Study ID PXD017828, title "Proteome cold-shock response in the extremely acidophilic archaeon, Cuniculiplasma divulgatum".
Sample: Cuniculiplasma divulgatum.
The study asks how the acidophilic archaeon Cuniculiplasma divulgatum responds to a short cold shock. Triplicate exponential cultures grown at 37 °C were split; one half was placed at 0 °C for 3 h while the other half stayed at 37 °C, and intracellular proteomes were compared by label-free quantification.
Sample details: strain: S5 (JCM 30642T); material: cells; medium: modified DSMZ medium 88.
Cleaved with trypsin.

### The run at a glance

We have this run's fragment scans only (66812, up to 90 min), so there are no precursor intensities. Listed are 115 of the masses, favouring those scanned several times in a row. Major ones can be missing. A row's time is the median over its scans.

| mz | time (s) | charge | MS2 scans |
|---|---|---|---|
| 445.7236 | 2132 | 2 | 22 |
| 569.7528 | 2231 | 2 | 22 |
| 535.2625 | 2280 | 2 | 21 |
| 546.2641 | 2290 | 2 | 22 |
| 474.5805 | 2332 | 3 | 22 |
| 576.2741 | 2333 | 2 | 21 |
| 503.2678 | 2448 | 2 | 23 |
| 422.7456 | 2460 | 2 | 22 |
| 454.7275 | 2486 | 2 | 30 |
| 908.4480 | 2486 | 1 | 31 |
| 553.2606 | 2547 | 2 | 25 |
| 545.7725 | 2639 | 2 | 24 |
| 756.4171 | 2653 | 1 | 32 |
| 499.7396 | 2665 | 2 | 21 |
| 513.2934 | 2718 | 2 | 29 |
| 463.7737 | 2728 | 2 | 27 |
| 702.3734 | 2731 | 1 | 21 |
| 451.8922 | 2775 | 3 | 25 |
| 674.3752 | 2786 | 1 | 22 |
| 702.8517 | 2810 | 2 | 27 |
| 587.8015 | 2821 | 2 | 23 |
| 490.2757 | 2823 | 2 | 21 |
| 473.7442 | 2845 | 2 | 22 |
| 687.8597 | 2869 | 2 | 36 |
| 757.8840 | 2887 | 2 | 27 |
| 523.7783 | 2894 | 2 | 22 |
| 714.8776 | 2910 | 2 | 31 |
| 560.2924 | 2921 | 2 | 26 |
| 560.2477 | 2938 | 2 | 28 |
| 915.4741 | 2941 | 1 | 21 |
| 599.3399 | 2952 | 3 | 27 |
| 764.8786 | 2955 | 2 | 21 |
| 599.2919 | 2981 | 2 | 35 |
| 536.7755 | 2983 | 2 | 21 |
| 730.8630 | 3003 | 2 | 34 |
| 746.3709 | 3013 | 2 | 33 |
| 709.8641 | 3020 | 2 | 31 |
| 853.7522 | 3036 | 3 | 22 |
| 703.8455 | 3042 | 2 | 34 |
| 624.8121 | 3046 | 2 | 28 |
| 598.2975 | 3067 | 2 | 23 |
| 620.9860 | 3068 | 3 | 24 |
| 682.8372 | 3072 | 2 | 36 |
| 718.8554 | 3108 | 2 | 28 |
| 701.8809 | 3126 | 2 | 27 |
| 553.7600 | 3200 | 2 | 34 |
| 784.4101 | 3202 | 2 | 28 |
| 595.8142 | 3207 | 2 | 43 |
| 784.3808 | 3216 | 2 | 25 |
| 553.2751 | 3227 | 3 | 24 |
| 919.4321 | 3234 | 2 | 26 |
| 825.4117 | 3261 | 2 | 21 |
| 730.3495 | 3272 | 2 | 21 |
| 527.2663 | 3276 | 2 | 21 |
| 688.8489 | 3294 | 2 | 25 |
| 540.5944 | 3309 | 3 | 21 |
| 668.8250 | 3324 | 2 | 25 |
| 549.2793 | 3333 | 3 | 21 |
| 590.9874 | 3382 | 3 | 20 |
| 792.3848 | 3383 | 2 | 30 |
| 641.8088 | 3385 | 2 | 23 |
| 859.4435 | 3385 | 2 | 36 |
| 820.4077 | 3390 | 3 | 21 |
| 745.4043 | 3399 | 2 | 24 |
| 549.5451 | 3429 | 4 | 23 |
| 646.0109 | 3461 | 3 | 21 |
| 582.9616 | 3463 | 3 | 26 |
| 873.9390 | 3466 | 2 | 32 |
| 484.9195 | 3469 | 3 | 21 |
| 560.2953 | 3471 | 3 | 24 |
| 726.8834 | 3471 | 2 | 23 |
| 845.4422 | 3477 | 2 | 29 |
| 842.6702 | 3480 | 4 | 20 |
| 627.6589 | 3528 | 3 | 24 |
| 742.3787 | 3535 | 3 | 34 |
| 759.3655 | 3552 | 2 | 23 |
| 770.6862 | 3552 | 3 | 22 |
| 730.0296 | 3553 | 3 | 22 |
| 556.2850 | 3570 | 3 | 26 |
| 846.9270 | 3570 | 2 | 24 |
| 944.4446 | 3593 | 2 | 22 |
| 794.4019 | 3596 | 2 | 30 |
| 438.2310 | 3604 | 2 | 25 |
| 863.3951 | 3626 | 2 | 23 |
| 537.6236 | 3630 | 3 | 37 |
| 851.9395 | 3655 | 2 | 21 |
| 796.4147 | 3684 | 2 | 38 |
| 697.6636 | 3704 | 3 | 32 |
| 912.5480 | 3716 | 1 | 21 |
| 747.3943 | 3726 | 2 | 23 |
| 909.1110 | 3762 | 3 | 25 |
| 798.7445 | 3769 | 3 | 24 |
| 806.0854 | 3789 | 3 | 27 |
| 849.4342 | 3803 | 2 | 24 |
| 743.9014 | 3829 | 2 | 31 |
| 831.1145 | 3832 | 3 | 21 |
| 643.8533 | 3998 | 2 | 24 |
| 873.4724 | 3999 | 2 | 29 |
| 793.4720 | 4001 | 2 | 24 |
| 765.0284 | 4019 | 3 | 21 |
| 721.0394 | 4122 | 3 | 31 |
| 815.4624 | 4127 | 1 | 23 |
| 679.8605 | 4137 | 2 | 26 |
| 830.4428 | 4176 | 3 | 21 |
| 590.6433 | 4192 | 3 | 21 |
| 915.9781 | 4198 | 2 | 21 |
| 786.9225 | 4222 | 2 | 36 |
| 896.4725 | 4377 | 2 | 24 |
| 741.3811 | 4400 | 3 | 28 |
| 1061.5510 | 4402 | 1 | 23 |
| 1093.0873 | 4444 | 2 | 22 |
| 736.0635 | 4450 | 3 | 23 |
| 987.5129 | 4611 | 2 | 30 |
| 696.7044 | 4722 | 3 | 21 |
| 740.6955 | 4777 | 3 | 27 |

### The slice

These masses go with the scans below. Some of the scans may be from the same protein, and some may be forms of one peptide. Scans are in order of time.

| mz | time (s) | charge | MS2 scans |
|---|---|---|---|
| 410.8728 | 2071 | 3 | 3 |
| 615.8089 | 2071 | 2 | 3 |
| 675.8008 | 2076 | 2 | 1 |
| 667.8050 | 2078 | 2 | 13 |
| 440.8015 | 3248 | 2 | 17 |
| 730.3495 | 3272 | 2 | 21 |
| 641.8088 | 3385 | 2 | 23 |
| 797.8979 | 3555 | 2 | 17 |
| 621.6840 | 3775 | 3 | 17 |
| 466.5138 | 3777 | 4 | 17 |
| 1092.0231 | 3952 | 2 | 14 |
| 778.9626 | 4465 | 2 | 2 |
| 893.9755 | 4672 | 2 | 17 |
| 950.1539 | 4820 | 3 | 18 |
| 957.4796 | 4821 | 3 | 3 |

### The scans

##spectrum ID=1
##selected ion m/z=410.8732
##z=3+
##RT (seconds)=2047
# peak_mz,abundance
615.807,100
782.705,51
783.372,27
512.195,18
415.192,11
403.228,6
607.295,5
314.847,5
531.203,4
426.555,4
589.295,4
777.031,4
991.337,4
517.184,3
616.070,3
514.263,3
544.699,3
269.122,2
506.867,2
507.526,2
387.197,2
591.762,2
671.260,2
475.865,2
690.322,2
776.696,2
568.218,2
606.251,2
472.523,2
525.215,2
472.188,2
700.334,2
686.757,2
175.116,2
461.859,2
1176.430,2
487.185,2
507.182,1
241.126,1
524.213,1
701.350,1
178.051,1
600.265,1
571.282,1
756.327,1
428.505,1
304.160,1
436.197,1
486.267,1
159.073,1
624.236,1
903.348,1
Peptide call: REEVQGEVER
Match confidence: very likely
Runners-up: -
Fragment ions: 615.807 precursor++, 415.192 b3, 403.228 y3, 589.295 y5, 514.263 b4, 269.122 b2-NH3, 387.197 a3, 700.334 y6-NH3, 175.116 y1, 571.282 y5-H2O, 304.160 y2, 486.267 a4

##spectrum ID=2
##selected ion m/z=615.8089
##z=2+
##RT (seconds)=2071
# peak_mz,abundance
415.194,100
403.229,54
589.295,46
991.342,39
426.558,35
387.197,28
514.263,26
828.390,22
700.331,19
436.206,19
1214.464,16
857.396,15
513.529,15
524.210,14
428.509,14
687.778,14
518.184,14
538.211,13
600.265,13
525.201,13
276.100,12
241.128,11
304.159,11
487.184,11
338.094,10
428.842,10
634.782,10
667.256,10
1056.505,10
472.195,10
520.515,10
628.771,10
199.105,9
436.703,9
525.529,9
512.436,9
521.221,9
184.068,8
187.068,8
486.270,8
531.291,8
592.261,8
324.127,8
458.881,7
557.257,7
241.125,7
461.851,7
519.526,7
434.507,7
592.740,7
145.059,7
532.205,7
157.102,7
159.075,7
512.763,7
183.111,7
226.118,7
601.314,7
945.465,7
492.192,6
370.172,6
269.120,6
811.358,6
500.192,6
Same neutral mass as scan 1, at another charge and at about the same time. The peaks in common include scan 1's b3, b4, y2, y3 and y5.
Peptide call: REEVQGEVER
Match confidence: near certain
Runners-up: -
Fragment ions: 415.194 b3, 403.229 y3, 589.295 y5, 387.197 a3, 514.263 b4, 828.390 b7, 700.331 y6-NH3, 304.159 y2, 1056.505 b9, 486.270 a4, 945.465 y8, 269.120 b2-NH3, 811.358 b7-NH3

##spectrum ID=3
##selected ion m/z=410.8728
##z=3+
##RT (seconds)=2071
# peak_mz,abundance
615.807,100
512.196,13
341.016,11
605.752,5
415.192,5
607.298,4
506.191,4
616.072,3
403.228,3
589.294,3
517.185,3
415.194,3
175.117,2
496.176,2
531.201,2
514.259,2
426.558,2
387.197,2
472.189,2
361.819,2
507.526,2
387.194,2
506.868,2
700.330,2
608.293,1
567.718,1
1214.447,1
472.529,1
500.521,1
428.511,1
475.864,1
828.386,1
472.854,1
Same precursor as scan 1 and at about the same time. The peaks in common include that scan's b3, b4, y1, y3 and y5.
Peptide call: REEVQGEVER
Match confidence: very likely
Runners-up: -
Fragment ions: 615.807 precursor++, 403.228 y3, 589.294 y5, 415.194 b3, 175.117 y1, 514.259 b4, 387.197 a3, 700.330 y6-NH3, 828.386 b7

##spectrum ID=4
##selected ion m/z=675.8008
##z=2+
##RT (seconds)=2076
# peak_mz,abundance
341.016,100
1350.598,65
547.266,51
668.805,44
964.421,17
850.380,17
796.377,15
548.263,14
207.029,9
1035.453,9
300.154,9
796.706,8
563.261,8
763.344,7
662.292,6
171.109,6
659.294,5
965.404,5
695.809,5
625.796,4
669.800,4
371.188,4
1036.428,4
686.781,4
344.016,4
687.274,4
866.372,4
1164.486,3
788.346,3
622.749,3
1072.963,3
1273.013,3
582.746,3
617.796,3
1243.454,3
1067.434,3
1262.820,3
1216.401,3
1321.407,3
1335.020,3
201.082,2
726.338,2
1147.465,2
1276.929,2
Peptide call: VAEANSTDPGM(ox)SR
Match confidence: very likely
Runners-up: VAEANSTDP(ox)GMSR, long shot
The site of the modification is ambiguous.
Fragment ions for the first candidate: 1350.598 precursor, 300.154 b3, 563.261 y5, 371.188 b4, 866.372 y8, 788.346 b8

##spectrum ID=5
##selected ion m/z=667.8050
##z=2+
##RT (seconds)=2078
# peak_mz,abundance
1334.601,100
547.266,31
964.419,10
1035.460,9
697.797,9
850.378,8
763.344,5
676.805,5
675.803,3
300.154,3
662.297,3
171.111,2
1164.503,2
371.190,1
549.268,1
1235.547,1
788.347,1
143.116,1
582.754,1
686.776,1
Relative to scan 4, the neutral mass is about 15.99 Da lighter. The peaks in common include scan 4's b3, b4 and b8. Shifted by that mass: scan 4's y5 to 547.266, y8 to 850.378.
Peptide call: VAEANSTDPGMSR
Match confidence: near certain
Runners-up: -
Fragment ions: 1334.601 precursor, 547.266 y5, 964.419 y9, 1035.460 y10, 850.378 y8, 763.344 y7, 300.154 b3, 662.297 y6, 171.111 b2, 1164.503 y11, 371.190 b4, 1235.547 y12, 788.347 b8, 582.754 y11++

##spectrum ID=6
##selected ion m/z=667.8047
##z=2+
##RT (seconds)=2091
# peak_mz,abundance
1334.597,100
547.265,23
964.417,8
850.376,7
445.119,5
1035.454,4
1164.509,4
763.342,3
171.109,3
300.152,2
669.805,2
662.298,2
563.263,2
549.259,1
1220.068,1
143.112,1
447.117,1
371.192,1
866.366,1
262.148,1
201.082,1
The same precursor as scan 5 and at about the same time. Recurring here: scan 5's b4, y5, y6, y7, y8, y9, y10 and y11.
Peptide call: VAEANSTDPGMSR
Match confidence: near certain
Runners-up: -
Fragment ions: 1334.597 precursor, 547.265 y5, 964.417 y9, 850.376 y8, 1035.454 y10, 1164.509 y11, 763.342 y7, 300.152 b3, 662.298 y6, 371.192 b4, 262.148 y2

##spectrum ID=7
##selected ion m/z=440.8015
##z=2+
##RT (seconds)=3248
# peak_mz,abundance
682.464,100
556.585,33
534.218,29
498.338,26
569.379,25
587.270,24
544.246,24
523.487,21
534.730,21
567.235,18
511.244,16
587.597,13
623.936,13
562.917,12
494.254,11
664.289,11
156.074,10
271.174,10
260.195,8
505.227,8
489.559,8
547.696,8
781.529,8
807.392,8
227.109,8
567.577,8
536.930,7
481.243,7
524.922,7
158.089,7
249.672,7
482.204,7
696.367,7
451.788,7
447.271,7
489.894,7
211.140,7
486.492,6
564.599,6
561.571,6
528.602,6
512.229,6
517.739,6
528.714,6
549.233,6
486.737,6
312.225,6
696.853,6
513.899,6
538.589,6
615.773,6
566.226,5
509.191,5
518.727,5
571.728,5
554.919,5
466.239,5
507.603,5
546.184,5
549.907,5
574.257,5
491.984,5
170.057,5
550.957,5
Peptide call: VVLAPIIR
Match confidence: near certain
Runners-up: -
Fragment ions: 682.464 y6, 498.338 y4, 569.379 y5, 271.174 y2-NH3, 781.529 y7, 249.672 y4++, 312.225 b3

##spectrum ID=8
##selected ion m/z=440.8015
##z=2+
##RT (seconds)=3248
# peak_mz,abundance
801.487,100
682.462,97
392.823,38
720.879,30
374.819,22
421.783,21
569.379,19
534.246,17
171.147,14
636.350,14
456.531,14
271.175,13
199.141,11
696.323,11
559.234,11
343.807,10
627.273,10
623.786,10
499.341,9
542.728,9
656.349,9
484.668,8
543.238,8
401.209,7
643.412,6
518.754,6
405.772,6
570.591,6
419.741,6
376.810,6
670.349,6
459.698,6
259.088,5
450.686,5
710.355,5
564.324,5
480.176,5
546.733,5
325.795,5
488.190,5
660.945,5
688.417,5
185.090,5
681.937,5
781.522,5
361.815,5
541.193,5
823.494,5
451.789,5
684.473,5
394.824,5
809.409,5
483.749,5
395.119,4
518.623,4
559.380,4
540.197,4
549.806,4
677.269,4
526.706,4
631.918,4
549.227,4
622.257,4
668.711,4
Same precursor as scan 7 and at about the same time. Shared peaks include that scan's y5, y6 and y7.
Peptide call: VVLAPIIR
Match confidence: very likely
Runners-up: -
Fragment ions: 682.462 y6, 569.379 y5, 171.147 a2, 271.175 y2-NH3, 199.141 b2, 781.522 y7

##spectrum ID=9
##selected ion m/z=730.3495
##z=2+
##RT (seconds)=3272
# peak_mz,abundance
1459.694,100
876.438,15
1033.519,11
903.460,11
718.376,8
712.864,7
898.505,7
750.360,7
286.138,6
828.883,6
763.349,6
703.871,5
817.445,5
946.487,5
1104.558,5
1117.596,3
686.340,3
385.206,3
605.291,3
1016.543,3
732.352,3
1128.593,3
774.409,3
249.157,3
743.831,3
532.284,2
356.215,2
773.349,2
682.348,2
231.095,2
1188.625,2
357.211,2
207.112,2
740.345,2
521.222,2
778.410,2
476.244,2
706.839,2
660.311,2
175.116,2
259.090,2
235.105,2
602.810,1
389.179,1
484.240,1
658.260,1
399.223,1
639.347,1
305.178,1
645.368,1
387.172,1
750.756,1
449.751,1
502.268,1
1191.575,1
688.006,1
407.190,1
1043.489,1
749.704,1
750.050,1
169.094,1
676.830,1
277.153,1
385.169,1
Peptide call: EEPASEVLEDVSR
Match confidence: near certain
Runners-up: -
Fragment ions: 1459.694 precursor, 1033.519 y9, 718.376 y6, 817.445 y7, 946.487 y8, 1104.558 y10, 605.291 y5, 231.095 a2, 476.244 y4, 259.090 b2

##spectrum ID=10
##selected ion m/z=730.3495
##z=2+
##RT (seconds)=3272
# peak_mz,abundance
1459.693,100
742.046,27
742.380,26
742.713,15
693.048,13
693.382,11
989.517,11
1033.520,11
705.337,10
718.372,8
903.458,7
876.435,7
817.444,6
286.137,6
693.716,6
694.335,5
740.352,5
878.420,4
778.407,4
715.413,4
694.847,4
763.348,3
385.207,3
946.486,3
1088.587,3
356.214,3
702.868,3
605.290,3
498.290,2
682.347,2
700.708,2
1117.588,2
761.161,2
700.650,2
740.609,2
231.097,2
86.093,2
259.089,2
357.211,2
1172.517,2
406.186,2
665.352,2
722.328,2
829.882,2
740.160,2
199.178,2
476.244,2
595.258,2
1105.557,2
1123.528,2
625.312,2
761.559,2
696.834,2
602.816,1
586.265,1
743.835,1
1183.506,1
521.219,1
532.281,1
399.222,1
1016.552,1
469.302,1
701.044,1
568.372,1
Same precursor as scan 9 and at about the same time. Recurring here: that scan's b2, y4, y5, y6, y7, y8 and y9.
Peptide call: EEPASEVLEDVSR
Match confidence: very likely
Runners-up: -
Fragment ions: 1459.693 precursor, 1033.520 y9, 718.372 y6, 817.444 y7, 946.486 y8, 605.290 y5, 231.097 a2, 259.089 b2, 476.244 y4

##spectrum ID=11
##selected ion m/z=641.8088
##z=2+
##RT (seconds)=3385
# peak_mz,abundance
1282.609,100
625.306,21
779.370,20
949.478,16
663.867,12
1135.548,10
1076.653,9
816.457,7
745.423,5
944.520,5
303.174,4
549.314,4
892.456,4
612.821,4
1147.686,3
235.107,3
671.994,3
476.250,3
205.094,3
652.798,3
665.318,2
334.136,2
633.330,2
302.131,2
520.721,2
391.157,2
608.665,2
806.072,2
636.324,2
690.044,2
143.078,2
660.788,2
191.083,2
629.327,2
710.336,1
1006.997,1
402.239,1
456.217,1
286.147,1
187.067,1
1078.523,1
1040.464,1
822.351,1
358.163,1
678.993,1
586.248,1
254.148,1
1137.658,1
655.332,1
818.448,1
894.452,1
Peptide call: FGEGIDDFVQR
Match confidence: near certain
Runners-up: -
Fragment ions: 1282.609 precursor, 779.370 y6, 949.478 y8, 1135.548 y10, 303.174 y2, 549.314 y4, 892.456 y7, 205.094 b2, 334.136 b3, 391.157 b4, 402.239 y3, 286.147 y2-NH3, 1078.523 y9

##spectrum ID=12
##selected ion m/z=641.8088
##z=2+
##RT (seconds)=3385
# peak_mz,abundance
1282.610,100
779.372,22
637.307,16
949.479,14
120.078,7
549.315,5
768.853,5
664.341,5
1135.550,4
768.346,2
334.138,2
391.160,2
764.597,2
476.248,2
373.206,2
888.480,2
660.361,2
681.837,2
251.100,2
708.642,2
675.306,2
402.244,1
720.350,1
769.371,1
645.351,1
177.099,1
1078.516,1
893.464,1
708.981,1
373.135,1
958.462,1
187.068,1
The same precursor as scan 11 and at about the same time. Shared peaks include scan 11's b3, b4, y3, y4, y6, y8, y9 and y10.
Peptide call: FGEGIDDFVQR
Match confidence: near certain
Runners-up: -
Fragment ions: 1282.610 precursor, 779.372 y6, 949.479 y8, 549.315 y4, 664.341 y5, 1135.550 y10, 334.138 b3, 391.160 b4, 402.244 y3, 1078.516 y9

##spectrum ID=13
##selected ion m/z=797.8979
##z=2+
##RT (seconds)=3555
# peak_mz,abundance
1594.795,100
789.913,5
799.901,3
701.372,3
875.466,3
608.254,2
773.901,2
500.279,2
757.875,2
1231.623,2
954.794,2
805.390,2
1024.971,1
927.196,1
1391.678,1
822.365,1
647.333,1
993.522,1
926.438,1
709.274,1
Peptide call: ISYEDIGGLSDQLGK
Match confidence: very likely
Runners-up: -
Fragment ions: 1594.795 precursor, 608.254 b5, 1231.623 y12, 1391.678 b13, 647.333 y6

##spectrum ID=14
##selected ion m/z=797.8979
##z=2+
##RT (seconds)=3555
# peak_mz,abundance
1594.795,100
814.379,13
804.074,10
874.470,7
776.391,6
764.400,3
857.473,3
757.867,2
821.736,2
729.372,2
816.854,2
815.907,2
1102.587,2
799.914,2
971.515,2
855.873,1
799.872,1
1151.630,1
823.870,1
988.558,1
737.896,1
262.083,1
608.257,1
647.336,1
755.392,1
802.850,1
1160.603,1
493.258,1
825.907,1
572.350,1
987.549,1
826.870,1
Peptide call: ISYEDIGGLSDQLGK
Match confidence: very likely
Runners-up: -
Fragment ions: 1594.795 precursor, 874.470 y9, 1102.587 y11, 608.257 b5, 647.336 y6, 987.549 y10

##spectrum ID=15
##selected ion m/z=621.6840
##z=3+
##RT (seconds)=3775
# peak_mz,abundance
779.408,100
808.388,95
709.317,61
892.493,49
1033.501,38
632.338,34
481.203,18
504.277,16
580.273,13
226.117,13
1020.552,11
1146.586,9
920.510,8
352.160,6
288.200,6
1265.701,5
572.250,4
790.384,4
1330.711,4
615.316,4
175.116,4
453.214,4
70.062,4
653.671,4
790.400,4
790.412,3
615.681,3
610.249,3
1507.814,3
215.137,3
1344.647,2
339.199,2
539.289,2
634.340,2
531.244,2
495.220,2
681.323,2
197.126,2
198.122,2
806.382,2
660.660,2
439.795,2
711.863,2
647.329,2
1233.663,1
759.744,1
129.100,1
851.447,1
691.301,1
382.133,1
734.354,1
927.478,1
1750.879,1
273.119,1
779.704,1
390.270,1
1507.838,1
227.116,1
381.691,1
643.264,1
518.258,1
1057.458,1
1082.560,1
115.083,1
Peptide call: EIIELPLKHPELFER
Match confidence: very likely
Runners-up: -
Fragment ions: 226.117 y3++, 1265.701 y10, 175.116 y1, 790.412 y6, 615.681 precursor-H2O+++, 215.137 a2, 927.478 y7, 1507.838 y12

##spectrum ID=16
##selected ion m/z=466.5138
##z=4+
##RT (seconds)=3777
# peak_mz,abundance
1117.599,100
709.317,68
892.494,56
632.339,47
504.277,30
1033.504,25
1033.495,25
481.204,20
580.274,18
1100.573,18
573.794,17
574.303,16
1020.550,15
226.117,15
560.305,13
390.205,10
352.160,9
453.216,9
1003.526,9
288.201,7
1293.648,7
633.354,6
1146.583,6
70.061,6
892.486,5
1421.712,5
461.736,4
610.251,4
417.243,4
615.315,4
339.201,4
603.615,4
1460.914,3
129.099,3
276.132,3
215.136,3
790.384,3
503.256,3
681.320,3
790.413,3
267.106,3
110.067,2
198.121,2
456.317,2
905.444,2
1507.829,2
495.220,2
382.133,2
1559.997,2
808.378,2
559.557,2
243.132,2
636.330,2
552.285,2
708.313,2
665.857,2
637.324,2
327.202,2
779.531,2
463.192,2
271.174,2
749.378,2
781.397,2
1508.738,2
Same neutral mass as scan 15, at another charge and at about the same time. Shared peaks include that scan's y3++, y6 and y12.
Peptide call: EIIELPLKHPELFER
Match confidence: very likely
Runners-up: -
Fragment ions: 226.117 y3++, 633.354 y10++, 215.136 a2, 790.413 y6, 1507.829 y12, 243.132 b2

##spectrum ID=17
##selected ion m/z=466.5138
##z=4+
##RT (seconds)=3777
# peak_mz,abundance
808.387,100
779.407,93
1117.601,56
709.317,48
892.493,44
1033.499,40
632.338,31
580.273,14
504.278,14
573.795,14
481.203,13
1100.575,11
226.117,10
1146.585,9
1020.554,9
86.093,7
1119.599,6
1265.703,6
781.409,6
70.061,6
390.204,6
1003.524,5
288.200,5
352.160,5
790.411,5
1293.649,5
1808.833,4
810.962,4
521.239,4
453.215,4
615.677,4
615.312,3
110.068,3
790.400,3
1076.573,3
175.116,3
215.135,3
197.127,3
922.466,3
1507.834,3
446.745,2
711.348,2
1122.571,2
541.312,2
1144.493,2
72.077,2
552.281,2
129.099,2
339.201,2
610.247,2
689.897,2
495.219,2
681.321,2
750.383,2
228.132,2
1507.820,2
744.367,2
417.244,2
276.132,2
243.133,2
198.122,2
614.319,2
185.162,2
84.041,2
Same precursor as scan 16 and at about the same time. The peaks in common include scan 16's b2, y3++, y6 and y12.
Peptide call: EIIELPLKHPELFER
Match confidence: very likely
Runners-up: -
Fragment ions: 226.117 y3++, 1265.703 y10, 790.411 y6, 810.962 y13++, 175.116 y1, 215.135 a2, 689.897 y11++, 1507.820 y12, 243.133 b2

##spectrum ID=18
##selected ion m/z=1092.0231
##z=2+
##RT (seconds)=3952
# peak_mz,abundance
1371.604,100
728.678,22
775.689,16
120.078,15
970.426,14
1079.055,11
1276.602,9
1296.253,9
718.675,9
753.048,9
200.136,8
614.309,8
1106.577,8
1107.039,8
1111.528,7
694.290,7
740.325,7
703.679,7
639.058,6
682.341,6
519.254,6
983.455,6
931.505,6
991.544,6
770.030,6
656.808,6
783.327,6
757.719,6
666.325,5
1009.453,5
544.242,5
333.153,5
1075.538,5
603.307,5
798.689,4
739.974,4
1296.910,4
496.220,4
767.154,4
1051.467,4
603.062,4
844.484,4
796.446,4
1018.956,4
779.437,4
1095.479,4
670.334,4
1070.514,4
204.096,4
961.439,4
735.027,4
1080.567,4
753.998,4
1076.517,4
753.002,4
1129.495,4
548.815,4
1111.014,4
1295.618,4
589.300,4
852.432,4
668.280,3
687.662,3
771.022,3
Peptide call: AVANESGANFFSINGPEIMSK
Match confidence: toss-up
Runners-up: -
Fragment ions: 120.078 imm F, 1075.538 y10, 603.307 y11-NH3++, 961.439 b10, 589.300 y5-H2O

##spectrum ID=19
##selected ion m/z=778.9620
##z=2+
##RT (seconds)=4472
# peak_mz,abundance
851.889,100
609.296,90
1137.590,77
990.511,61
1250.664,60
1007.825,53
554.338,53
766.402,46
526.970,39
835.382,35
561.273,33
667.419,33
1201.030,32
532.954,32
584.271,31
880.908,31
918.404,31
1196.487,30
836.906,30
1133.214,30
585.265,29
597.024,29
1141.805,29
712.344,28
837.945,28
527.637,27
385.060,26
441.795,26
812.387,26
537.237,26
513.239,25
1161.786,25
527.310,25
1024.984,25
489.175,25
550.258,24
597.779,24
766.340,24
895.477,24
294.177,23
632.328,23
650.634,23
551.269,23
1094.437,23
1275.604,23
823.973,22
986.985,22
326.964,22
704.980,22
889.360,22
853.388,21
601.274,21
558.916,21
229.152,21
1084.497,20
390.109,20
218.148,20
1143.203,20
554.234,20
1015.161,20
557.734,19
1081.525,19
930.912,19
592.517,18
Peptide call: RVVAQLLTLMDGLK
Match confidence: toss-up
Runners-up: -
Fragment ions: 554.338 b5, 667.419 b6

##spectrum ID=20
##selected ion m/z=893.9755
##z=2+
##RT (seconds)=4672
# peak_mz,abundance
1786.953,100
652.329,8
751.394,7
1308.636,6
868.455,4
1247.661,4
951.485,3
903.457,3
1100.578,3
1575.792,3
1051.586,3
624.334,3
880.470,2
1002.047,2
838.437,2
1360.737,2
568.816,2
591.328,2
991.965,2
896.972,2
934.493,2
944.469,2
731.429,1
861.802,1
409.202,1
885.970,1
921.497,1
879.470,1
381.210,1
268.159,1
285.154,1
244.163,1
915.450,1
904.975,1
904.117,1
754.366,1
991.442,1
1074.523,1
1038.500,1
Peptide call: EPSIIFIDEIDSIAPK
Match confidence: very likely
Runners-up: -
Fragment ions: 1786.953 precursor, 1247.661 y11, 1100.578 y10, 624.334 y11++, 1360.737 y12, 409.202 b4-H2O, 244.163 y2

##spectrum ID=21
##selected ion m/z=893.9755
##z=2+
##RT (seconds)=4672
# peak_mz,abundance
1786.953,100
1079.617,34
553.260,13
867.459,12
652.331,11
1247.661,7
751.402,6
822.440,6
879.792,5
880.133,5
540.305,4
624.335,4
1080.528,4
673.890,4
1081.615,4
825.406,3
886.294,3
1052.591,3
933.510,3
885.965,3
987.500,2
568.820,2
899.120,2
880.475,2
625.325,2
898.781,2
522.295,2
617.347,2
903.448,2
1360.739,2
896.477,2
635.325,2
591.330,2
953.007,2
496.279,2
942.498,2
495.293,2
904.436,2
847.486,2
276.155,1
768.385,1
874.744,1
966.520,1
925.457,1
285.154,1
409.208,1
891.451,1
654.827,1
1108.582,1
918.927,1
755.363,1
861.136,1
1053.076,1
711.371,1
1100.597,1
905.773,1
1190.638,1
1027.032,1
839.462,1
The same precursor as scan 20 and at about the same time. Recurring here: that scan's y10, y11, y11++ and y12.
Peptide call: EPSIIFIDEIDSIAPK
Match confidence: very likely
Runners-up: -
Fragment ions: 1786.953 precursor, 1247.661 y11, 540.305 b5, 624.335 y11++, 987.500 y9, 522.295 b5-H2O, 1360.739 y12, 409.208 b4-H2O, 1100.597 y10

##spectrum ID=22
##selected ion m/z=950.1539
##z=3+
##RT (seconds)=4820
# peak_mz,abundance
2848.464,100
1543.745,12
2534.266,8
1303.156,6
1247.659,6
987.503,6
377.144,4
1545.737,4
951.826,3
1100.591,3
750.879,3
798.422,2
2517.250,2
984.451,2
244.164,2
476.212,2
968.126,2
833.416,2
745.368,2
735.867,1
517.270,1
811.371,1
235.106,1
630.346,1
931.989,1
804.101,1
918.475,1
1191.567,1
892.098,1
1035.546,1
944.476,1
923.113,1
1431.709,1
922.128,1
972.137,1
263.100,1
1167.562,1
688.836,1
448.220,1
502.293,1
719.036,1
Compared with scan 20, this peptide measures about 1061.50 Da heavier. Shared peaks include scan 20's y2, y10 and y11.
Peptide call: EIFTNAEEKEPSIIFIDEIDSIAPK
Match confidence: very likely
Runners-up: -
Fragment ions: 2848.464 precursor, 2534.266 b22, 1303.156 b23++, 1247.659 y11, 987.503 y9, 1100.591 y10, 2517.250 b22-NH3, 244.164 y2, 735.867 b13-H2O++, 630.346 y6, 1191.567 b10, 944.476 precursor-NH3+++, 1167.562 b20++

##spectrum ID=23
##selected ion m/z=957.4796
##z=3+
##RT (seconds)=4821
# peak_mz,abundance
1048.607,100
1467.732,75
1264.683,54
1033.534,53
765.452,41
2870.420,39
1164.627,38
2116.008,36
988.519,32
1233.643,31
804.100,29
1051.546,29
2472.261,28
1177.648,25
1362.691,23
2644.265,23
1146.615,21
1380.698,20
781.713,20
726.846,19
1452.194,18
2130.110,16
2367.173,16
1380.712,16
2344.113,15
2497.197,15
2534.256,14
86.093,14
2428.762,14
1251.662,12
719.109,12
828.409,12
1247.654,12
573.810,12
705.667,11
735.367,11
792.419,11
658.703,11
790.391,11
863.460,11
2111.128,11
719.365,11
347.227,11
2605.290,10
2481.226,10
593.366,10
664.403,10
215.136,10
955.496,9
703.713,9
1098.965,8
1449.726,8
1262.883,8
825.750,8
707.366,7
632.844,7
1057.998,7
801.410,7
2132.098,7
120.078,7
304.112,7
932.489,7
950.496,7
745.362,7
Peptide call: no reliable match

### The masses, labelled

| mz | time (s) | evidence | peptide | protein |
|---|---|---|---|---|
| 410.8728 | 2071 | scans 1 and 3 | REEVQGEVER | CDC48 family ATPase of the AAA+ class (A0A1N5VHI1) |
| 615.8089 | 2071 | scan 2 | REEVQGEVER | CDC48 family ATPase of the AAA+ class (A0A1N5VHI1) |
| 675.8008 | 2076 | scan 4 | VAEANSTDPGM(ox)SR (site uncertain) | CDC48 family ATPase of the AAA+ class (A0A1N5VHI1) |
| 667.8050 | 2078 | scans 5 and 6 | VAEANSTDPGMSR | CDC48 family ATPase of the AAA+ class (A0A1N5VHI1) |
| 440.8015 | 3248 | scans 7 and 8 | VVLAPIIR | CDC48 family ATPase of the AAA+ class (A0A1N5VHI1) |
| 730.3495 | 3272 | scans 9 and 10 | EEPASEVLEDVSR | CDC48 family ATPase of the AAA+ class (A0A1N5VHI1) |
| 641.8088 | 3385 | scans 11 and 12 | FGEGIDDFVQR | CDC48 family ATPase of the AAA+ class (A0A1N5VHI1) |
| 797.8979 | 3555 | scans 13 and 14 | ISYEDIGGLSDQLGK | CDC48 family ATPase of the AAA+ class (A0A1N5VHI1) |
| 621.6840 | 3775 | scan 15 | EIIELPLKHPELFER | CDC48 family ATPase of the AAA+ class (A0A1N5VHI1) |
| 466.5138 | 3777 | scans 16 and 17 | EIIELPLKHPELFER | CDC48 family ATPase of the AAA+ class (A0A1N5VHI1) |
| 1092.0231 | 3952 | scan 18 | AVANESGANFFSINGPEIMSK (uncertain) | CDC48 family ATPase of the AAA+ class (A0A1N5VHI1), if the peptide is right |
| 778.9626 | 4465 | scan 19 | RVVAQLLTLMDGLK (uncertain) | CDC48 family ATPase of the AAA+ class (A0A1N5VHI1), if the peptide is right |
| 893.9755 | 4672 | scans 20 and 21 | EPSIIFIDEIDSIAPK | CDC48 family ATPase of the AAA+ class (A0A1N5VHI1) |
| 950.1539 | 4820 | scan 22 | EIFTNAEEKEPSIIFIDEIDSIAPK | CDC48 family ATPase of the AAA+ class (A0A1N5VHI1) |
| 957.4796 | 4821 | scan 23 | not assigned | - |

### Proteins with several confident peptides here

- Scans 1, 2, 3, 4, 5, 6, 7, 8, 9, 10, 11, 12, 13, 14, 15, 16, 17, 20, 21 and 22: 9 peptides of CDC48 family ATPase of the AAA+ class (CPM_1373, A0A1N5VHI1). These scans cover residues 13-25, 100-107, 114-124, 176-203, 206-220 and 276-310 of its 747 residues. Scans 18 and 19 may belong here too.